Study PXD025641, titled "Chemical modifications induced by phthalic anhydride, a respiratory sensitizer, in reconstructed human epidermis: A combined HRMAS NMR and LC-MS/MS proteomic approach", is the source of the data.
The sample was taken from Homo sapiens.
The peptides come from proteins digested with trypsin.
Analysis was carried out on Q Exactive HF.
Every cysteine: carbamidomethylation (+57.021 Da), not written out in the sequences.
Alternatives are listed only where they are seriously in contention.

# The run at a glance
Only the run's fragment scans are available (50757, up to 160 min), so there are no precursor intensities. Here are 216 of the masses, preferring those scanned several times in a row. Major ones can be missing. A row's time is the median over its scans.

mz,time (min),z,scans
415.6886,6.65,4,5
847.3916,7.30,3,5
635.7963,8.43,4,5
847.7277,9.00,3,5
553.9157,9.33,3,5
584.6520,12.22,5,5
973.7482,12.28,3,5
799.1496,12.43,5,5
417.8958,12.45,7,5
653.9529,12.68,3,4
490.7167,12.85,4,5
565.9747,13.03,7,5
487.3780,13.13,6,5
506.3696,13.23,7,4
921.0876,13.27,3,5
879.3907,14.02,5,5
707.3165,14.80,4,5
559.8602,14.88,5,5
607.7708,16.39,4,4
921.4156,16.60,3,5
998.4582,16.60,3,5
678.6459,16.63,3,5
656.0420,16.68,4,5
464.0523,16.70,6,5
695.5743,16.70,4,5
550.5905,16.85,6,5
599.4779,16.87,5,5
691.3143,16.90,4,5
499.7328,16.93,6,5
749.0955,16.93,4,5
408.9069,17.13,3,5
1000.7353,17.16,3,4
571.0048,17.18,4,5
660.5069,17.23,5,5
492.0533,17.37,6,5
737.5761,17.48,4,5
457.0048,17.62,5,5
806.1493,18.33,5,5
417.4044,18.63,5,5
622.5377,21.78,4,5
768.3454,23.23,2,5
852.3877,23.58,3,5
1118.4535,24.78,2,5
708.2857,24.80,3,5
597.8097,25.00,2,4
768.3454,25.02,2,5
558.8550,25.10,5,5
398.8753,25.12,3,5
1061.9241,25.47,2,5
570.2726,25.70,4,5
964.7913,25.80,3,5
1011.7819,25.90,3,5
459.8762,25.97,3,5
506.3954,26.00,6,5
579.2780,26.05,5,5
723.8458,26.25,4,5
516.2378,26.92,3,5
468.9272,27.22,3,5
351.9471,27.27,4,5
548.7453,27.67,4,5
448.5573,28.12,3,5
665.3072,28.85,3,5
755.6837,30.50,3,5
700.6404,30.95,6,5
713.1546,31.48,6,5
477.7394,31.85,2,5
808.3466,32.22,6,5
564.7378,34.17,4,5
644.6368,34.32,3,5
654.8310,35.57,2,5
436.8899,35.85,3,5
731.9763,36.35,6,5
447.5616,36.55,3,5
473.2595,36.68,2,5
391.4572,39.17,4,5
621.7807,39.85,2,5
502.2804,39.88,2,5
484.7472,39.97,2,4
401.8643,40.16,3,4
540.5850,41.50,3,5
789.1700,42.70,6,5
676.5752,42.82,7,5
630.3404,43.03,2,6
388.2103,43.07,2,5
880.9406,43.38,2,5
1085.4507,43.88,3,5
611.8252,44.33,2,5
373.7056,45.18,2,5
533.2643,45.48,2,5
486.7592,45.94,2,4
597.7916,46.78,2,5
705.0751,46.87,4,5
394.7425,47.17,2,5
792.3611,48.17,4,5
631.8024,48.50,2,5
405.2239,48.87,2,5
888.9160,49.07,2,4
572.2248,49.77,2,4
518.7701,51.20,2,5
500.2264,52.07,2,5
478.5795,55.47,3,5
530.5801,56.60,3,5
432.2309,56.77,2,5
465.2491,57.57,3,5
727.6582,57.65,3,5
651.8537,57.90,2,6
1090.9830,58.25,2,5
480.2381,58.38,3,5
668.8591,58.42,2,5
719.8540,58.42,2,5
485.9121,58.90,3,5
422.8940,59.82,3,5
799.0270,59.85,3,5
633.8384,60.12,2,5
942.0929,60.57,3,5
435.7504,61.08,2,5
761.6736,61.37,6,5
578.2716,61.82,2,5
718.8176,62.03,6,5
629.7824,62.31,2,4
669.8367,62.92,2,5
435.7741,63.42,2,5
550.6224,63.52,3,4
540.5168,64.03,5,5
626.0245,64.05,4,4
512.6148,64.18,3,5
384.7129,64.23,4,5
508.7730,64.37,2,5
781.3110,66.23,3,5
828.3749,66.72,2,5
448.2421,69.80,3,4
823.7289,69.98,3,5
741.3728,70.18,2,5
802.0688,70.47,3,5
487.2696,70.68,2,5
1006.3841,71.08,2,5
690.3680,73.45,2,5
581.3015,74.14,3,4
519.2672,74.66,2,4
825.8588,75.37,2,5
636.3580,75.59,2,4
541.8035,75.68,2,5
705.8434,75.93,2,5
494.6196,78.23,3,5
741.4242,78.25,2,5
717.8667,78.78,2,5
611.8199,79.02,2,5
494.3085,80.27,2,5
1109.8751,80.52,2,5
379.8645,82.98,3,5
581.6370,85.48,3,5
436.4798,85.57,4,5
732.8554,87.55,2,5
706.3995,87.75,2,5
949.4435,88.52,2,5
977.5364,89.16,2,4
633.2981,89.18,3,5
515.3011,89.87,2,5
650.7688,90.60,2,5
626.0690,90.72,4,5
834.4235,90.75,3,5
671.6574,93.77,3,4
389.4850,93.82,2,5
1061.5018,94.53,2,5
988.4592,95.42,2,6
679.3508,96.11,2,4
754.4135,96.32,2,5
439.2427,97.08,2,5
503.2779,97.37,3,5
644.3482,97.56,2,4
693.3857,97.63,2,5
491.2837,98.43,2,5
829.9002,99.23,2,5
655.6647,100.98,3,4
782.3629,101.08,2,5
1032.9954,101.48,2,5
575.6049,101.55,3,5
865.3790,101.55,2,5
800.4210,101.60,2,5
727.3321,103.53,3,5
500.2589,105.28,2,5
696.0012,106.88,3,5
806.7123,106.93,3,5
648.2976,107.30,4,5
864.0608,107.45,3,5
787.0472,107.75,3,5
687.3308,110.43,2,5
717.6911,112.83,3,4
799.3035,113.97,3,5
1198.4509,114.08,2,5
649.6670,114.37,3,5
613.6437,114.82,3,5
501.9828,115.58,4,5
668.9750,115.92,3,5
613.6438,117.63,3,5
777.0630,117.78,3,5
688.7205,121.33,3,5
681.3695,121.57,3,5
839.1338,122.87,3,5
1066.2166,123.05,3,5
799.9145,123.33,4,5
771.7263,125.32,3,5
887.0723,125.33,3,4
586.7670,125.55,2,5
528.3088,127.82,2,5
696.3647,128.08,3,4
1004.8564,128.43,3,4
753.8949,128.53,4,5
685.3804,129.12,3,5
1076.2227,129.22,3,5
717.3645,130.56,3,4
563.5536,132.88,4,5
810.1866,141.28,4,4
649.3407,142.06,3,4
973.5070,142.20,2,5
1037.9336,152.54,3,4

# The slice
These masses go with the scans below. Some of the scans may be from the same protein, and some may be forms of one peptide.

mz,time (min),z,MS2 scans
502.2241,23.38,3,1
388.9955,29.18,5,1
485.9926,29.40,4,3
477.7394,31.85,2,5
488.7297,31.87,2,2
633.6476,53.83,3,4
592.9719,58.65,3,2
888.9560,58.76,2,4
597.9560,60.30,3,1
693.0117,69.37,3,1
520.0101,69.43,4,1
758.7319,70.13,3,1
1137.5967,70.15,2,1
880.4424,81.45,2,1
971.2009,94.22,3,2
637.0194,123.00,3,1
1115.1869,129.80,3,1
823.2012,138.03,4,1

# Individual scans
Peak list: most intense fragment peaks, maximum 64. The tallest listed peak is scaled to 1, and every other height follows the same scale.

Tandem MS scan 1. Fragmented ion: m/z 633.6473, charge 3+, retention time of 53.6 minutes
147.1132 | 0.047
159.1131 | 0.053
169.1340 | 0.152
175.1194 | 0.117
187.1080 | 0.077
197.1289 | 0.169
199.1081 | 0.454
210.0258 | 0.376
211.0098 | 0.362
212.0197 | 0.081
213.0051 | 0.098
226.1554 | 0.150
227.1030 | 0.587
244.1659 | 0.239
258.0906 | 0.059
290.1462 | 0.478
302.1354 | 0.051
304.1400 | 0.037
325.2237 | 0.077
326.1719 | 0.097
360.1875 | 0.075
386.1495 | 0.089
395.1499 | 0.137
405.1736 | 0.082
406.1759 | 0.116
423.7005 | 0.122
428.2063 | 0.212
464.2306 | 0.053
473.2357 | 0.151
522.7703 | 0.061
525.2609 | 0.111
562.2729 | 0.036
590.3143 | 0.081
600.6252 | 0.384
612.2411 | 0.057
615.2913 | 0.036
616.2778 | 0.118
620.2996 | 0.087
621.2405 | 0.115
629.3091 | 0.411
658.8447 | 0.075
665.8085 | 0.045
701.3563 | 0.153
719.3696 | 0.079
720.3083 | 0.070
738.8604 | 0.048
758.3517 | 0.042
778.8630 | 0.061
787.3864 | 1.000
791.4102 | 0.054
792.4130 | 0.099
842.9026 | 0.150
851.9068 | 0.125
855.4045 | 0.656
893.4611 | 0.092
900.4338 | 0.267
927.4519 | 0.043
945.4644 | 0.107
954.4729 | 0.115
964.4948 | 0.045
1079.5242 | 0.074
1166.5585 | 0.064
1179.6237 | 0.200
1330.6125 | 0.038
Assignment: VPEPCHPKVPEPCQPK
Confidence: 99%
Peak annotations: y1 (147.1132); a2 (169.1340); b2 (197.1289); internal PE-CO (199.1081); y2-H2O (226.1554); internal PE (227.1030); y2 (244.1659); internal PC (258.0906); internal PKV (325.2237); b3 (326.1719); internal PCQ (386.1495); internal PCH (395.1499); y7++ (428.2063); b8-H2O++ (464.2306); b8++ (473.2357); b9++ (522.7703); y13+++ (525.2609); y10++ (590.3143); y15+++ (600.6252); internal PCHPK (620.2996); y5 (629.3091); y11++ (658.8447); internal PCHPKV (719.3696); b6 (720.3083); y12++ (738.8604); y6 (758.3517); y13++ (787.3864); y14-H2O++ (842.9026); y14++ (851.9068); y7 (855.4045); y15++ (900.4338); b8-H2O (927.4519); b8 (945.4644); y8 (954.4729); y10 (1179.6237)

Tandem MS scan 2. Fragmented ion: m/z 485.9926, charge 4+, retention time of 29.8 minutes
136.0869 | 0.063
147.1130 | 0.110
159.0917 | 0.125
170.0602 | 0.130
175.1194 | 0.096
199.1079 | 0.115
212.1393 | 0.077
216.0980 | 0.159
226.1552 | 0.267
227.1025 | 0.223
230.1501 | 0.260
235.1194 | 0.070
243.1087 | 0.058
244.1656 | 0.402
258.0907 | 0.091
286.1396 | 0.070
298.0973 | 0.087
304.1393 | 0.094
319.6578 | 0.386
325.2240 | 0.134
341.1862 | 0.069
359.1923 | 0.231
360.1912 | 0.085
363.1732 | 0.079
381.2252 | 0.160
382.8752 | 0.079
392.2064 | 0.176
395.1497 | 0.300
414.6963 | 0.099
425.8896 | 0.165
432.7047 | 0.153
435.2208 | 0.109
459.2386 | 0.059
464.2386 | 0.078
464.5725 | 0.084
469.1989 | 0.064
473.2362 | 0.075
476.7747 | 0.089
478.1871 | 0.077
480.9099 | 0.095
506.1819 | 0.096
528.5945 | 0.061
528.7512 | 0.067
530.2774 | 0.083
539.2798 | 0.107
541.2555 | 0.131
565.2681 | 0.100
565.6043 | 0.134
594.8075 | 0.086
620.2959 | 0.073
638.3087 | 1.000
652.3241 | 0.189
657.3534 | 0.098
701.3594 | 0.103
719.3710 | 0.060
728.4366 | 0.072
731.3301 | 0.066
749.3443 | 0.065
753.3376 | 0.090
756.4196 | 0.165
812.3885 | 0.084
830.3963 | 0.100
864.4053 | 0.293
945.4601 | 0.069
Assignment: TKEPCHPKVPEPCHPK
Confidence: 99%
Peak annotations: y1 (147.1130); internal EP-CO (199.1079); b2-H2O (212.1393); y2-H2O (226.1552); internal EP (227.1025); b2 (230.1501); internal HP (235.1194); y2 (244.1656); internal PC (258.0907); internal CH (298.0973); y5++ (319.6578); internal PKV (325.2240); b3-H2O (341.1862); b3 (359.1923); y3 (381.2252); b10+++ (392.2064); internal PCH (395.1497); y7++ (432.7047); b11+++ (435.2208); y8-H2O++ (473.2362); b9-H2O++ (530.2774); b9++ (539.2798); y4 (541.2555); internal PCHPK (620.2959); y5 (638.3087); b11++ (652.3241); internal PCHPKV (719.3710); y6-H2O (749.3443); b6 (753.3376); y7 (864.4053); y8-H2O (945.4601)

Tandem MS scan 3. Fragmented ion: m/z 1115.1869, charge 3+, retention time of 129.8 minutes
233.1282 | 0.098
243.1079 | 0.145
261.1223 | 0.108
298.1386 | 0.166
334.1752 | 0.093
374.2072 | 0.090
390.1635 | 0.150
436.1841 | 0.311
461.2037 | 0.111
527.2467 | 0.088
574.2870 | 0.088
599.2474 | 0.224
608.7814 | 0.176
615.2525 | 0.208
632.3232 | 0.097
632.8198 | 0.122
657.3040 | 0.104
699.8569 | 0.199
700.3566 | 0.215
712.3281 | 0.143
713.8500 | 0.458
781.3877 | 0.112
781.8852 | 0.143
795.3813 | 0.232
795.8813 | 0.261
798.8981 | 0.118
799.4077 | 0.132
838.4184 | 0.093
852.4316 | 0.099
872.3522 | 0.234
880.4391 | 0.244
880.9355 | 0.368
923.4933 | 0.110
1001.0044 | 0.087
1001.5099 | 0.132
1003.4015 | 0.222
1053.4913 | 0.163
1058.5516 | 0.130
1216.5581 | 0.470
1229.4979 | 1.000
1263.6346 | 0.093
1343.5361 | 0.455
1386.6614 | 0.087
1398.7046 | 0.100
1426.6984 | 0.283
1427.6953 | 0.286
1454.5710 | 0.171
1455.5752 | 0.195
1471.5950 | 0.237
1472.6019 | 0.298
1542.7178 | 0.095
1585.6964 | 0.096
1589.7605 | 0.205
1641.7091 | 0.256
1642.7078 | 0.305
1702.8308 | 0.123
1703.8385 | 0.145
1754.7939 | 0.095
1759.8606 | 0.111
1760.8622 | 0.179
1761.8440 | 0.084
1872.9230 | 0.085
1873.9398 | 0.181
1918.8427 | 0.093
Assignment: YPEALEQGRGDPIYLGIQNPEMCLYCEK
Confidence: 99%
Peak annotations: a2 (233.1282); internal QN (243.1079); b2 (261.1223); internal PEA (298.1386); internal YLG (334.1752); internal PIY (374.2072); b3 (390.1635); y3 (436.1841); b4 (461.2037); b5 (574.2870); y4 (599.2474); b11++ (608.7814); y9++ (615.2525); b12++ (657.3040); y5 (712.3281); b13++ (713.8500); b14++ (795.3813); b14++ 13C (795.8813); y6 (872.3522); b16++ (880.4391); b16++ 13C (880.9355); b18++ (1001.0044); b18++ 13C (1001.5099); y7 (1003.4015); b11 (1216.5581); y9 (1229.4979); y10 (1343.5361); a13 (1398.7046); b13 (1426.6984); b13 13C (1427.6953); y11-NH3 (1454.5710); y11-NH3 13C (1455.5752); y11 (1471.5950); y11 13C (1472.6019); b14 (1589.7605); y13 (1641.7091); y13 13C (1642.7078); b15 (1702.8308); b15 13C (1703.8385); y14 (1754.7939); b16 (1759.8606); b16 13C (1760.8622); b17 (1872.9230); b17 13C (1873.9398)

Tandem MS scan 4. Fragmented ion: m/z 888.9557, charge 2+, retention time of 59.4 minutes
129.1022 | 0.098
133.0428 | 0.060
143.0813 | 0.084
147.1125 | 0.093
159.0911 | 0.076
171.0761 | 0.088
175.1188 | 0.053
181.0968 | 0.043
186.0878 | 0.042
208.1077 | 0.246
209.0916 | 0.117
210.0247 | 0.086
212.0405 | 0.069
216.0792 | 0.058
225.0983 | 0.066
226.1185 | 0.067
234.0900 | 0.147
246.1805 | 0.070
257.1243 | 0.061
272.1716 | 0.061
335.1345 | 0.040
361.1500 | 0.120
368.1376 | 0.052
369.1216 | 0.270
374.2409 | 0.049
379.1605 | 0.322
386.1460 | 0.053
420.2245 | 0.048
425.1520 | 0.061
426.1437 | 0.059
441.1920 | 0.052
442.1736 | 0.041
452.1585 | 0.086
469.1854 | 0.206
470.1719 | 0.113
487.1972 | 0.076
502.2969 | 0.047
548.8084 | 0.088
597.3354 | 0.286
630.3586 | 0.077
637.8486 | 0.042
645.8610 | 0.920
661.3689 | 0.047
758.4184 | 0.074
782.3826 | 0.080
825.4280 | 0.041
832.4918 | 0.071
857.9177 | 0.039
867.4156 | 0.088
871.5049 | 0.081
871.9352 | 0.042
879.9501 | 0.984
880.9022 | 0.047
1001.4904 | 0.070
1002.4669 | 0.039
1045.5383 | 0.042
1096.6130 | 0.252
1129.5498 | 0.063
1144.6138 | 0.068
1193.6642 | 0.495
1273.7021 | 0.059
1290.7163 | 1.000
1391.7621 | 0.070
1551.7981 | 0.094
Assignment: QPCTPPPQLQQQQVK
Confidence: 99%
Peak annotations: y1-H2O (129.1022); imm. C(cam) (133.0428); y1 (147.1125); b2-H2O (208.1077); b2-NH3 (209.0916); b2 (226.1185); y2 (246.1805); internal QQ (257.1243); b3-H2O (368.1376); b3-NH3 (369.1216); y3 (374.2409); b3 (386.1460); internal PPPQ (420.2245); b4-H2O (469.1854); b4-NH3 (470.1719); b4 (487.1972); y4 (502.2969); y9++ (548.8084); y10++ (597.3354); y5 (630.3586); y11++ (645.8610); internal PPPQLQ (661.3689); y6 (758.4184); y7 (871.5049); parent-H2O++ (879.9501); b9-H2O (1001.4904); b9-NH3 (1002.4669); y9 (1096.6130); b10-H2O (1129.5498); y10 (1193.6642); y11-NH3 (1273.7021); y11 (1290.7163); y12 (1391.7621); y13 (1551.7981)

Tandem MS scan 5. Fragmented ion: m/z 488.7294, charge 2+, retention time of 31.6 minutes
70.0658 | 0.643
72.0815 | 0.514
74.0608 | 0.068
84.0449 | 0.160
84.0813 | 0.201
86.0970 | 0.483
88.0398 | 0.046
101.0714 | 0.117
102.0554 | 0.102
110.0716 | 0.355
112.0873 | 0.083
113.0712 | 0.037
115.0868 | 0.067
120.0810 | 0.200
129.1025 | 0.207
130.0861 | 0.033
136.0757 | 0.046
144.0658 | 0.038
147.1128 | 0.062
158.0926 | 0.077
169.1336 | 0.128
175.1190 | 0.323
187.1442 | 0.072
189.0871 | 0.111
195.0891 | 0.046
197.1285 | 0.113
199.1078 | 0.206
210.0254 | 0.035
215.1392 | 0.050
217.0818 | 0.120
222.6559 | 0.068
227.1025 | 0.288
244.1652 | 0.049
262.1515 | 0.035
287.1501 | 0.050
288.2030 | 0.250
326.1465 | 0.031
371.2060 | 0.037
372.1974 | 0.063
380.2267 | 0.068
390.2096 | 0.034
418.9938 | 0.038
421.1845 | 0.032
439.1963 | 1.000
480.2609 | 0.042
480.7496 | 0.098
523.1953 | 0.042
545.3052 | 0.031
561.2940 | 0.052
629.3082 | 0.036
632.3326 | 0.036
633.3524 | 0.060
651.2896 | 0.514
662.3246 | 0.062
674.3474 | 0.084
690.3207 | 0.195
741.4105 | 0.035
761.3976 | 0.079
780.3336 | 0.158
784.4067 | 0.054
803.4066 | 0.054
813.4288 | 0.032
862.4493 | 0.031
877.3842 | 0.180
Against scan 1, the neutral mass is about 922.48 Da lighter. The peaks in common include scan 1's b2, y1, y2 and y5. Moved by the same mass, divided by the ion's charge: that scan's y15++ to 439.1963 (y7++ here).
Assignment: VPEPCQPK plus a sodium ion in place of a proton (+21.982 Da), site not determined
Confidence: 90%
Peak annotations: imm. P (70.0658); imm. V (72.0815); imm. Q-NH3 (84.0449); imm. K-NH3 (84.0813); imm. Q (101.0714); y1-H2O (129.1025); y1-NH3 (130.0861); y1 (147.1128); a2 (169.1336); b2 (197.1285); y2 (244.1652); y7++ (439.1963); y5 (629.3082); y6 (780.3336); y7 (877.3842)

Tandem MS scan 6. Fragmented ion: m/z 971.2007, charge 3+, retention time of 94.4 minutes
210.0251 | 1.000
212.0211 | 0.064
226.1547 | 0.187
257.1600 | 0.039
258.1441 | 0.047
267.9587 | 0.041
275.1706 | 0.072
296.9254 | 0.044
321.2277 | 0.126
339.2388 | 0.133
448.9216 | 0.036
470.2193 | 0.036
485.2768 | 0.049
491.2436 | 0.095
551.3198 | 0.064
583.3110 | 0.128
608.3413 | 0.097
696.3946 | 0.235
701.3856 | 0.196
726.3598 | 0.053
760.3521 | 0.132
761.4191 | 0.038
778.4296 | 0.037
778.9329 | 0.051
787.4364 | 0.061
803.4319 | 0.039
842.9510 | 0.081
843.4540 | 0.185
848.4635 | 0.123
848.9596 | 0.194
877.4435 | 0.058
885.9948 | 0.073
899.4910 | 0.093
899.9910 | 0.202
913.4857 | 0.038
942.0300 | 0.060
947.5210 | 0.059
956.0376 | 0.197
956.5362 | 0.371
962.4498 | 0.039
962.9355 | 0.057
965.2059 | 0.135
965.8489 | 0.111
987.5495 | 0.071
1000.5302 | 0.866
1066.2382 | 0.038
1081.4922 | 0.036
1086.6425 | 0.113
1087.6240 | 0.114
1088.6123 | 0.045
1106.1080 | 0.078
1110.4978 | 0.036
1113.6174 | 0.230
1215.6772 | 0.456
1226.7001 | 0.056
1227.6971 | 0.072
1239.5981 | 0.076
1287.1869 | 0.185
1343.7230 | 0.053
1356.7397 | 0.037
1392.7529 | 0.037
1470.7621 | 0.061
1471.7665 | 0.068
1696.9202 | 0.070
Assignment: KPLPDHVSIVEPKDEILPTTPISEQK with an M+1 precursor
Confidence: 90%
Peak annotations: b2 (226.1547); y2-H2O (257.1600); y2-NH3 (258.1441); y2 (275.1706); b3-H2O (321.2277); b3 (339.2388); b9-H2O++ (485.2768); y4 (491.2436); b5 (551.3198); internal PKDEI (583.3110); b11++ (608.3413); internal PKDEIL (696.3946); y6 (701.3856); b14++ (778.4296); b14++ 13C (778.9329); b7 (787.4364); b15++ (842.9510); b15++ 13C (843.4540); y15++ (848.4635); y15++ 13C (848.9596); b16++ (899.4910); b16++ 13C (899.9910); b17-NH3++ (947.5210); b17++ (956.0376); b17++ 13C (956.5362); y9 (1000.5302); b10 (1086.6425); y10 (1113.6174); b11 (1215.6772); y11 (1226.7001); y11 13C (1227.6971); y13 (1470.7621); y13 13C (1471.7665)

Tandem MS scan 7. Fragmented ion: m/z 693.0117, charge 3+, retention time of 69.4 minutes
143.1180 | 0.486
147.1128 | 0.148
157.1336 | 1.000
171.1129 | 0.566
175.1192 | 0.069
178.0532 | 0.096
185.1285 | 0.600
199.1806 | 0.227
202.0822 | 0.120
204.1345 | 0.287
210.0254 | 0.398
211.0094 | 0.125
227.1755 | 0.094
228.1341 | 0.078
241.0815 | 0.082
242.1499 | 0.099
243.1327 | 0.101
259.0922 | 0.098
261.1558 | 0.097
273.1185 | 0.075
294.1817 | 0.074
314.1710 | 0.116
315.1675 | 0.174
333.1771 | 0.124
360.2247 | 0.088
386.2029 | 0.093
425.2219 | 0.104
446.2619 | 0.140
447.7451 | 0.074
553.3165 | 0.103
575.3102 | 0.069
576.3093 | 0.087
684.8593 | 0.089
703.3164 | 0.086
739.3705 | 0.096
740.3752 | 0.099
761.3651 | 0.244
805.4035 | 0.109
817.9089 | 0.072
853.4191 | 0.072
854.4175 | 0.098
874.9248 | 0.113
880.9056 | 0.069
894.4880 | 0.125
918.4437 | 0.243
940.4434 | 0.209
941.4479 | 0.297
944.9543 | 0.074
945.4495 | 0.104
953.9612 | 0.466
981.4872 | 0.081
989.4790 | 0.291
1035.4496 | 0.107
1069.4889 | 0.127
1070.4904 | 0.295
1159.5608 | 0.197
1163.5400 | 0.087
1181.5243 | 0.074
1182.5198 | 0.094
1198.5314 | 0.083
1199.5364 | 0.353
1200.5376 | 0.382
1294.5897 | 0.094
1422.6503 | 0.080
Assignment: VAASNIVQMKDDHDKMFK
Confidence: 99%
Peak annotations: a2 (143.1180); y1 (147.1128); b2 (171.1129); b3 (242.1499); internal ASN (273.1185); y2 (294.1817); internal SNI (315.1675); internal ASNI (386.2029); y3 (425.2219); y4 (553.3165); y11-NH3++ (703.3164); y12++ (761.3651); y6 (805.4035); y13++ (817.9089); y14++ (874.9248); y15++ (918.4437); y16-H2O++ (944.9543); y16-NH3++ (945.4495); y16++ (953.9612); y17++ (989.4790); y8 (1035.4496); y10 (1294.5897); y11 (1422.6503)

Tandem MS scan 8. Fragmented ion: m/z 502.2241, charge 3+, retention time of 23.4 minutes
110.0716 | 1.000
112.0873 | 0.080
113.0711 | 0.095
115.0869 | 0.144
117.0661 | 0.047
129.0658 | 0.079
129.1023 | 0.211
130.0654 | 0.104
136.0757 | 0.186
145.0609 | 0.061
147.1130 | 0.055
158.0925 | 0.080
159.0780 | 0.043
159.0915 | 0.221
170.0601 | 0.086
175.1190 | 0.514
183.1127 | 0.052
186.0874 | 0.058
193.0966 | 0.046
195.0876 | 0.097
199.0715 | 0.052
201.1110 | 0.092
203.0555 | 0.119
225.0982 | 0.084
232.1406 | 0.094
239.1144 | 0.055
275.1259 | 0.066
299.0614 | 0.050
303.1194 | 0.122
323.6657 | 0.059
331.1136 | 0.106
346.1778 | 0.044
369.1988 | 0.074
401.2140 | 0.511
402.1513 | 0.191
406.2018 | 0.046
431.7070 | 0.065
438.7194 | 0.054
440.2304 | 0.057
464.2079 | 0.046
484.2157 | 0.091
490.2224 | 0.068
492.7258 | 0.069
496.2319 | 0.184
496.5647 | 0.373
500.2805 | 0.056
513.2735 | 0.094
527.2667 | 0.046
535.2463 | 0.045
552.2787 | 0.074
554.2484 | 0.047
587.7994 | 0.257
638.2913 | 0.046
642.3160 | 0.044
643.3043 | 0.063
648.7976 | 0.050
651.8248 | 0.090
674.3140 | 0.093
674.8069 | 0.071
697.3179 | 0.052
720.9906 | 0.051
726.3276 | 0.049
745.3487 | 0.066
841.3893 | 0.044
Assignment: no reliable match

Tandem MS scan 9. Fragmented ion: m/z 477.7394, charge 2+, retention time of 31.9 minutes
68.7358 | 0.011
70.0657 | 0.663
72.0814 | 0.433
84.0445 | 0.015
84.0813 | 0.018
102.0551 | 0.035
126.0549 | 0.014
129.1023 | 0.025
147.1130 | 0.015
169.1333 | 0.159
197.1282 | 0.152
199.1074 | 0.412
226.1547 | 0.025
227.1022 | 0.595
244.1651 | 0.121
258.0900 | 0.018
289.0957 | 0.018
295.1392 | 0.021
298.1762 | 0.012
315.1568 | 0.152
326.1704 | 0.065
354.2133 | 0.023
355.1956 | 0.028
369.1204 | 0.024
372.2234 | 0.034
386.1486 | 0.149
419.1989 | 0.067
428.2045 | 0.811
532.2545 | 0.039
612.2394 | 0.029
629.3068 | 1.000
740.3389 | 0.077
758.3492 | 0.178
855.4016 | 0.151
Compared with scan 5, this peptide measures about 21.98 Da lighter. Recurring here: that scan's b2, y1, y2 and y5. Moved by the same mass, divided by the ion's charge: that scan's y6 to 758.3492, y7 to 855.4016, y7++ to 428.2045.
Assignment: VPEPCQPK
Confidence: 99%
Peak annotations: imm. P (70.0657); imm. V (72.0814); imm. E-H2O (84.0445); imm. K-NH3 (84.0813); imm. E (102.0551); y1-H2O (129.1023); y1 (147.1130); a2 (169.1333); b2 (197.1282); internal PE-CO (199.1074); y2-H2O (226.1547); internal PE (227.1022); y2 (244.1651); internal PC (258.0900); internal CQ (289.0957); a3 (298.1762); y5++ (315.1568); b3 (326.1704); y3-H2O (354.2133); y3-NH3 (355.1956); y3 (372.2234); internal PCQ (386.1486); y7-H2O++ (419.1989); y7++ (428.2045); y4 (532.2545); internal PEPCQ (612.2394); y5 (629.3068); y6-H2O (740.3389); y6 (758.3492); y7 (855.4016)

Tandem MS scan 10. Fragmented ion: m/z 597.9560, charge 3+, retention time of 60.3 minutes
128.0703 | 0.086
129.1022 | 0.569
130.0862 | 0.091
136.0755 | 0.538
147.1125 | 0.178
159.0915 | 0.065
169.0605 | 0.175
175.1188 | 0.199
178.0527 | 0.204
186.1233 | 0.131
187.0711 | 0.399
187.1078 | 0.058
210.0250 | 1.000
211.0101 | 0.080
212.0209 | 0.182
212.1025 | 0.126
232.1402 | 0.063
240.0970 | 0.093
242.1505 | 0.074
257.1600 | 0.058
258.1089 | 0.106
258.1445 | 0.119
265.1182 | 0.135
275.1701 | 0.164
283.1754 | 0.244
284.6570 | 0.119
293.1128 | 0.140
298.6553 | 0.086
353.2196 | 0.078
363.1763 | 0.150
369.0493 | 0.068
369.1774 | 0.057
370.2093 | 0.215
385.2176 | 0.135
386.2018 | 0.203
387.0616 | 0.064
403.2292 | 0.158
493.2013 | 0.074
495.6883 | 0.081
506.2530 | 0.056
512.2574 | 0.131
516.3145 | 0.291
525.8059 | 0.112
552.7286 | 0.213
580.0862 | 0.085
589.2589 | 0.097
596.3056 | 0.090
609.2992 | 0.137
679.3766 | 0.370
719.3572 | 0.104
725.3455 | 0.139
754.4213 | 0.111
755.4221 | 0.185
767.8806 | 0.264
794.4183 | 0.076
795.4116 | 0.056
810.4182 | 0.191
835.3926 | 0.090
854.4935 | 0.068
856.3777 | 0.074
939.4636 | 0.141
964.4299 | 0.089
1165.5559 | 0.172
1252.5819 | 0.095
Assignment: EGAPGKSPEEMYIQQK
Confidence: 99%
Peak annotations: y1-H2O (129.1022); y1-NH3 (130.0862); imm. Y (136.0755); y1 (147.1125); b2-H2O (169.0605); internal GK (186.1233); b2 (187.0711); b3-H2O (240.0970); internal IQ (242.1505); y2-H2O (257.1600); b3 (258.1089); y2-NH3 (258.1445); y2 (275.1701); internal PGK (283.1754); internal IQQ (370.2093); y3-H2O (385.2176); y3-NH3 (386.2018); y3 (403.2292); y13+++ (512.2574); y4 (516.3145); internal PGKSPE (596.3056); b7-H2O (609.2992); y5 (679.3766); y12++ (719.3572); y13++ (767.8806); y6 (810.4182); b9-H2O (835.3926); y7 (939.4636); b10-H2O (964.4299); y9 (1165.5559); y10 (1252.5819)

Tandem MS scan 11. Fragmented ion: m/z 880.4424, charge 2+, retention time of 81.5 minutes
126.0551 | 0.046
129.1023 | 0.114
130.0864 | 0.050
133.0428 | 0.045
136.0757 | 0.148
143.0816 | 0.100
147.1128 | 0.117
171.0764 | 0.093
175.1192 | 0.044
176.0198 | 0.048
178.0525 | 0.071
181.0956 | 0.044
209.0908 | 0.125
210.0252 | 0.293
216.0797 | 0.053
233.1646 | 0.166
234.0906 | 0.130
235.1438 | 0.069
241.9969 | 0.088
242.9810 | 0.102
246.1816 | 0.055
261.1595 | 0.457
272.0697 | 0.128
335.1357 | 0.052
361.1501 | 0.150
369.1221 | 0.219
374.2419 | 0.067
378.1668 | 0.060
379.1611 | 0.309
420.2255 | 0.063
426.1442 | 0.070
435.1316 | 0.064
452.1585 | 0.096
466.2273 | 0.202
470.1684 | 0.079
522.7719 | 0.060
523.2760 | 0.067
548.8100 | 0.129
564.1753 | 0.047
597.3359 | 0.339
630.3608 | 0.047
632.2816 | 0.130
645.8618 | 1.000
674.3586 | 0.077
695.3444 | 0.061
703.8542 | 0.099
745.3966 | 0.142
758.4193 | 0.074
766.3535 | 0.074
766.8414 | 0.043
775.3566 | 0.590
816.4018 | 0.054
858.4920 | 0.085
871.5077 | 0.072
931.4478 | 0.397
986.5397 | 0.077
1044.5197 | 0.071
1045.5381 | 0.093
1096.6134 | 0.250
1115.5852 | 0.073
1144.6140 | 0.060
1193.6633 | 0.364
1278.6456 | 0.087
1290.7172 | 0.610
Against scan 4, this peptide measures about 17.03 Da lighter. Shared peaks include scan 4's y6, y7, y9, y9++, y10, y10++, y11 and y11++. Shifted by that mass: scan 4's b2 to 209.0908, b3 to 369.1221, b4 to 470.1684.
Assignment: [-17.0265]-QPCTPPPQLQQQQVK
Confidence: 99%
Peak annotations: y1-H2O (129.1023); y1-NH3 (130.0864); imm. C(cam) (133.0428); y1 (147.1128); a2 (181.0956); b2 (209.0908); y2 (246.1816); b3 (369.1221); y3 (374.2419); internal PPPQ (420.2255); b4-H2O (452.1585); b4 (470.1684); y9++ (548.8100); y10++ (597.3359); y5 (630.3608); y11++ (645.8618); y6 (758.4193); y7 (871.5077); y9 (1096.6134); y10 (1193.6633); y11 (1290.7172)

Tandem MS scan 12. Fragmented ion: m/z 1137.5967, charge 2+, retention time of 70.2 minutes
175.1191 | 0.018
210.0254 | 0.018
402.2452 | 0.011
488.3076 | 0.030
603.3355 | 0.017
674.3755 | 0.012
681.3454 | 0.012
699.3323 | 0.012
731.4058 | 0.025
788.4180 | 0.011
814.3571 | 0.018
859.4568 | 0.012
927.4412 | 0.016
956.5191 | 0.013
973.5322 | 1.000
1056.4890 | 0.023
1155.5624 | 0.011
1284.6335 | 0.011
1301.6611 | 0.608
Assignment: none found

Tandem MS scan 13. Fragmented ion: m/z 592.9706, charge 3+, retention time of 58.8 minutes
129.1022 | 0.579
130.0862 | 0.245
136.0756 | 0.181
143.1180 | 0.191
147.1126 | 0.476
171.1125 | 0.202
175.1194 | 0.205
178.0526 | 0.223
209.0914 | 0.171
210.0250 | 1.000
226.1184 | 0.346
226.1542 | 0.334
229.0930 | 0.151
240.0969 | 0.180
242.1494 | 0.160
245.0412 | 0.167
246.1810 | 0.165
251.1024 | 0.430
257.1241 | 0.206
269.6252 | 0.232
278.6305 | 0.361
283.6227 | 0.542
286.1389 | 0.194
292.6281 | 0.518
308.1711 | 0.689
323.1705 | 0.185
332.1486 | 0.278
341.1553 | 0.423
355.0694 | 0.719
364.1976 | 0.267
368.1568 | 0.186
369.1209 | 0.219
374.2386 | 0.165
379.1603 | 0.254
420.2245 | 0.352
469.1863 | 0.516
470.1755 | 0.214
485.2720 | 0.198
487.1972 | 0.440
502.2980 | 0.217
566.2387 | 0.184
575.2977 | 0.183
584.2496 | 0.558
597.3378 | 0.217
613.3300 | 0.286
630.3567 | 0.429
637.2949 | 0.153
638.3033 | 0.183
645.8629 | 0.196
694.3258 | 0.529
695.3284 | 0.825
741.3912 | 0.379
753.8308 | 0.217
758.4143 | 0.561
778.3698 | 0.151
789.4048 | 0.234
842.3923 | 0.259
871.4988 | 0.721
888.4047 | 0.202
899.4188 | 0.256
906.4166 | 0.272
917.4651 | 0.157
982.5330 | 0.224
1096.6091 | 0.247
The same neutral mass as scan 4, at another charge. Shared peaks include that scan's y3, y4, y5, y6, y7, y9, y10++ and y11++.
Assignment: QPCTPPPQLQQQQVK
Confidence: 90%
Peak annotations: y1-H2O (129.1022); y1-NH3 (130.0862); y1 (147.1126); b2-NH3 (209.0914); b2 (226.1184); y2 (246.1810); internal PPQ (323.1705); b3-NH3 (369.1209); y3 (374.2386); internal PPPQ (420.2245); b4-H2O (469.1863); y4-NH3 (485.2720); b4 (487.1972); y4 (502.2980); b5-H2O (566.2387); b5 (584.2496); y10++ (597.3378); y5-NH3 (613.3300); y5 (630.3567); y11++ (645.8629); y6-NH3 (741.3912); y6 (758.4143); y7 (871.4988); b8-H2O (888.4047); b8 (906.4166); y8-NH3 (982.5330); y9 (1096.6091)

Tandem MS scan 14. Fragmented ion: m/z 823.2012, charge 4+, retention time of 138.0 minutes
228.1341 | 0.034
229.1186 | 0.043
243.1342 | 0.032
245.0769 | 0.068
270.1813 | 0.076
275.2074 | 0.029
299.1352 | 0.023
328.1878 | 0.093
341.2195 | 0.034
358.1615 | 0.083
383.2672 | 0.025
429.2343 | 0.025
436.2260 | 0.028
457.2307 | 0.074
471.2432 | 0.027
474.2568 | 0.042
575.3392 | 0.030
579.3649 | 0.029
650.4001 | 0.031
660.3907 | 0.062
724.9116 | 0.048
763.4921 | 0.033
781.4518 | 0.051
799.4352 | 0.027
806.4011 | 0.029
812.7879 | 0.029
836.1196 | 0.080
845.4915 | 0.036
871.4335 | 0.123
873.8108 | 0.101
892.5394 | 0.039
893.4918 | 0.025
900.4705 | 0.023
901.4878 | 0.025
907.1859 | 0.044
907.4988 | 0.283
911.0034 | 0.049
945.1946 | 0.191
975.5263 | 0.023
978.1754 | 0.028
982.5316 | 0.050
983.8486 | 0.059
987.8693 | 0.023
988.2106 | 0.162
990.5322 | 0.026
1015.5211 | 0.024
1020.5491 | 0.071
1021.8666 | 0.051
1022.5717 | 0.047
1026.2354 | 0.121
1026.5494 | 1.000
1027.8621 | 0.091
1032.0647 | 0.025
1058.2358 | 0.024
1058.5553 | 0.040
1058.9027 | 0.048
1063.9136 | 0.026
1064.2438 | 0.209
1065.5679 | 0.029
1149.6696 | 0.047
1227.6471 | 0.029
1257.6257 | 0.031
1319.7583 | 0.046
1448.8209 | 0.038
Assignment: unknown

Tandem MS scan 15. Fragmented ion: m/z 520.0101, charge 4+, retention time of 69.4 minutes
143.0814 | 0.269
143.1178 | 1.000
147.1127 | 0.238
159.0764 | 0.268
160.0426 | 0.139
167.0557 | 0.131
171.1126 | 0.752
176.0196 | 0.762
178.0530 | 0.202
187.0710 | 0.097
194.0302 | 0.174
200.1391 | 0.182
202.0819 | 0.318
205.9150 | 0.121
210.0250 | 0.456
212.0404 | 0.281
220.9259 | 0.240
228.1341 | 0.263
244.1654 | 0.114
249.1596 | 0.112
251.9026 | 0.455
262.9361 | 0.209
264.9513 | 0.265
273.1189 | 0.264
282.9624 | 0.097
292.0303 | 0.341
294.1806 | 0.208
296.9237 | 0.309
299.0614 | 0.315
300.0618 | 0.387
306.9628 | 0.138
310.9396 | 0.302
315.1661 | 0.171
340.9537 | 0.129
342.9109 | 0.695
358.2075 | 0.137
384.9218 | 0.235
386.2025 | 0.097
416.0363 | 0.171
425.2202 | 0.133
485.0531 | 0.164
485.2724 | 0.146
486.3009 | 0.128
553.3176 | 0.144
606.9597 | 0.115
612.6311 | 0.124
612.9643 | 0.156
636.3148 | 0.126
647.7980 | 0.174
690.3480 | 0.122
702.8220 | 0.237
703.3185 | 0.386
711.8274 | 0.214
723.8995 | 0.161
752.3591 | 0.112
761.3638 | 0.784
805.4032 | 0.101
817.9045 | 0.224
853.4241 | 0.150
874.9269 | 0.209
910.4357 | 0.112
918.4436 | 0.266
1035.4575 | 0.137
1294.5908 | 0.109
The same neutral mass as scan 7, at another charge and at about the same time. Recurring here: scan 7's y4, y6, y8, y10, y12++, y13++, y14++ and y15++.
Assignment: VAASNIVQMKDDHDKMFK
Confidence: 99%
Peak annotations: a2 (143.1178); y1 (147.1127); b2 (171.1126); internal ASN (273.1189); y2 (294.1806); internal SNI (315.1661); internal ASNI (386.2025); y3 (425.2202); y4 (553.3176); y15+++ (612.6311); y15+++ 13C (612.9643); y16+++ (636.3148); y10++ (647.7980); y11-H2O++ (702.8220); y11-NH3++ (703.3185); y11++ (711.8274); y12-H2O++ (752.3591); y12++ (761.3638); y6 (805.4032); y13++ (817.9045); y14++ (874.9269); y15++ (918.4436); y8 (1035.4575); y10 (1294.5908)

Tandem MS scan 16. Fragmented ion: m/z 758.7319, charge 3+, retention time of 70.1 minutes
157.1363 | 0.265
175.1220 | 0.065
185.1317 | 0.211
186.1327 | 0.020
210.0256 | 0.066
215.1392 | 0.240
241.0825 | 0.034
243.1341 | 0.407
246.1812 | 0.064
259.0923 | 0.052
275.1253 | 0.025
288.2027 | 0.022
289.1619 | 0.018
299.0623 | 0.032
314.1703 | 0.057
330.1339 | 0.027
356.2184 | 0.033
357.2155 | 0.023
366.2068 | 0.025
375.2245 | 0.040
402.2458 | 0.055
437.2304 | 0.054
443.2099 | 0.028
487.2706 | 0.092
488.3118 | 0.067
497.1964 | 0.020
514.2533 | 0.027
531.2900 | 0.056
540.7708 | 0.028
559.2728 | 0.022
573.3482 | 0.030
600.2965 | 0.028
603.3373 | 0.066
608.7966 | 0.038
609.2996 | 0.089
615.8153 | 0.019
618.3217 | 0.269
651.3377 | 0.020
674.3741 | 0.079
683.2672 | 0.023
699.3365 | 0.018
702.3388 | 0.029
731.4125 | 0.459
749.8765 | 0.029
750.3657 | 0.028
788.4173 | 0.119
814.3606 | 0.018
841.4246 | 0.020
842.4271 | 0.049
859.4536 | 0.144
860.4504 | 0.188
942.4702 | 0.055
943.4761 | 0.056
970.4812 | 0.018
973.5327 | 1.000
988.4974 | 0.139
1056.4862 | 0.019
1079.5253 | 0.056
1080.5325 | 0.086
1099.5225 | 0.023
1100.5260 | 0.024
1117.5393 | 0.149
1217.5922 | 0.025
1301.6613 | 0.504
Assignment: no peptide assigned

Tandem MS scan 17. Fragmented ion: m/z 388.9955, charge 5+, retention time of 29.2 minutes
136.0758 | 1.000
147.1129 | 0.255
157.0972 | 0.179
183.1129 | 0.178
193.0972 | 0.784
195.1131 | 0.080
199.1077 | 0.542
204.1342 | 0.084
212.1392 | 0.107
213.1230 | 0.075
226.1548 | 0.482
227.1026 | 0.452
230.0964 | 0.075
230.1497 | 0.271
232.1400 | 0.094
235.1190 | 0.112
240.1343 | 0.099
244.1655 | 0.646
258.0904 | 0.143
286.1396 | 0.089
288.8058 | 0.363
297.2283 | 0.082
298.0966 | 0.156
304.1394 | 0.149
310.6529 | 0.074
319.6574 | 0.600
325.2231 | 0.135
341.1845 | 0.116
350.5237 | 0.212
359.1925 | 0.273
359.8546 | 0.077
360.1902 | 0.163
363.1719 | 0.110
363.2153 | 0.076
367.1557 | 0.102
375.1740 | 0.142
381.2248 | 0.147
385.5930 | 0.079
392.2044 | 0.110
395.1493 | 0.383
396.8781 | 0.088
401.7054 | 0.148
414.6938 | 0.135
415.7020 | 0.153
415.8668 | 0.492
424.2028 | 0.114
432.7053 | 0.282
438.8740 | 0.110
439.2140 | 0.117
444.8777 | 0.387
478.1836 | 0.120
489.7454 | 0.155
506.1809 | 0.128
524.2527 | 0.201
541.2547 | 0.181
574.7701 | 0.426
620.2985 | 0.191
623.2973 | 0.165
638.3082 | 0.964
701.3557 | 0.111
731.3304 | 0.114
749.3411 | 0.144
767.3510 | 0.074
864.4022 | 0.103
The same neutral mass as scan 2, in a different charge state. The peaks in common include scan 2's y1, y2, y3, y4, y5, y5++, y7 and y7++.
Assignment: TKEPCHPKVPEPCHPK
Confidence: 99%
Peak annotations: y1 (147.1129); b2-H2O (212.1392); b2-NH3 (213.1230); y2-H2O (226.1548); b2 (230.1497); y2 (244.1655); y7+++ (288.8058); y5++ (319.6574); internal PKV (325.2231); b3-H2O (341.1845); b3 (359.1925); b9+++ (359.8546); y3-H2O (363.2153); y6-H2O++ (375.1740); y3 (381.2248); parent-NH3^5 (385.5930); b10+++ (392.2044); internal PCH (395.1493); y10+++ (396.8781); y7++ (432.7053); b4-NH3 (439.2140); b8++ (489.7454); y4 (541.2547); internal PCHPK (620.2985); y5 (638.3082); y6-H2O (749.3411); y6 (767.3510); y7 (864.4022)

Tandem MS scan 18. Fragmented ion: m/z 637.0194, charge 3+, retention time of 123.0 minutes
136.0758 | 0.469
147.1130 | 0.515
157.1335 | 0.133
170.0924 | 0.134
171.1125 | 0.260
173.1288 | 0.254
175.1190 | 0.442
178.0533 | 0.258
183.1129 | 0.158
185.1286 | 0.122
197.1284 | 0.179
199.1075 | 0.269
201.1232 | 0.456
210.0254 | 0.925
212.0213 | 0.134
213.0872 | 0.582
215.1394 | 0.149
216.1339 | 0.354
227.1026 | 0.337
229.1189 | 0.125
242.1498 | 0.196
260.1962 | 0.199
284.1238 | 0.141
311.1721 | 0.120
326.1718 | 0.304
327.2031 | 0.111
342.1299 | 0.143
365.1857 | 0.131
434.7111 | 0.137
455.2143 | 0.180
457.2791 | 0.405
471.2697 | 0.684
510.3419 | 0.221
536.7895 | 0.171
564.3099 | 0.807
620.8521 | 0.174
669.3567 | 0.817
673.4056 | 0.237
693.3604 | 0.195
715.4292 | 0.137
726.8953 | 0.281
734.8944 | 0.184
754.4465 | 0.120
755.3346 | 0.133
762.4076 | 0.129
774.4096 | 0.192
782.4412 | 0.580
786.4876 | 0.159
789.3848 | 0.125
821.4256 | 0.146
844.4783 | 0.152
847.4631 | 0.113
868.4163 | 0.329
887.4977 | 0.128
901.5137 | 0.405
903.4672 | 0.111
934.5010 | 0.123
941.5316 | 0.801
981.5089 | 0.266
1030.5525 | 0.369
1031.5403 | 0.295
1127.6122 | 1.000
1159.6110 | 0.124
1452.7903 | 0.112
Assignment: SKGLAPDLPEDLYHLIK
Confidence: 99%
Peak annotations: imm. Y (136.0758); y1 (147.1130); internal LA-CO (157.1335); internal GL (171.1125); internal LA (185.1286); b2-NH3 (199.1075); internal DL-CO (201.1232); internal PD (213.0872); b2 (216.1339); internal PE (227.1026); internal DL (229.1189); internal GLA (242.1498); y2 (260.1962); internal APD (284.1238); b7-H2O++ (326.1718); internal PED (342.1299); internal DLPE (455.2143); b5 (457.2791); y4 (510.3419); y9++ (564.3099); y10++ (620.8521); b7 (669.3567); y5 (673.4056); y12++ (726.8953); a8 (754.4465); internal PEDLYH (755.3346); y13++ (762.4076); b8 (782.4412); y6 (786.4876); y15++ (847.4631); y7 (901.5137); y8 (1030.5525); y9 (1127.6122); y12 (1452.7903)

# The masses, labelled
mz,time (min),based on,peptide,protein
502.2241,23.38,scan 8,no label,-
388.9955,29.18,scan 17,TKEPCHPKVPEPCHPK,SPRR1B (or a close relative)
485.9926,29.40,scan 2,TKEPCHPKVPEPCHPK,SPRR1B (or a close relative)
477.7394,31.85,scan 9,VPEPCQPK,SPRR1B (or a close relative)
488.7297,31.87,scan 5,"VPEPCQPK and a sodium ion in place of a proton (+21.982 Da), position not fixed by the fragments",SPRR1B (or a close relative)
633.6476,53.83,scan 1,VPEPCHPKVPEPCQPK,SPRR1B (or a close relative)
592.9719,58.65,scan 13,QPCTPPPQLQQQQVK,SPRR1B
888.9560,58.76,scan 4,QPCTPPPQLQQQQVK,SPRR1B
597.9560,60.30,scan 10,EGAPGKSPEEMYIQQK,CTNNBIP1
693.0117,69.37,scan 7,VAASNIVQMKDDHDKMFK,PSMB2
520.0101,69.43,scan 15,VAASNIVQMKDDHDKMFK,PSMB2
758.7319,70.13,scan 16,no label,-
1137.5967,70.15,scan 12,no label,-
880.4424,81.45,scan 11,[-17.0265]-QPCTPPPQLQQQQVK,SPRR1B
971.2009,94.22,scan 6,KPLPDHVSIVEPKDEILPTTPISEQK with an M+1 precursor,RPS3
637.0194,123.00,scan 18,SKGLAPDLPEDLYHLIK,RPS13
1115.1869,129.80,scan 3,YPEALEQGRGDPIYLGIQNPEMCLYCEK,IL36G
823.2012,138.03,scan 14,no label,-

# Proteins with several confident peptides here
- Scans 1, 2, 4, 5, 9, 11, 13 and 17: 4 peptides of Cornifin-B (SPRR1B, P22528). These scans cover residues 8-22 and 37-60 of its 89 residues. 3 of the peptides could also come from a close relative.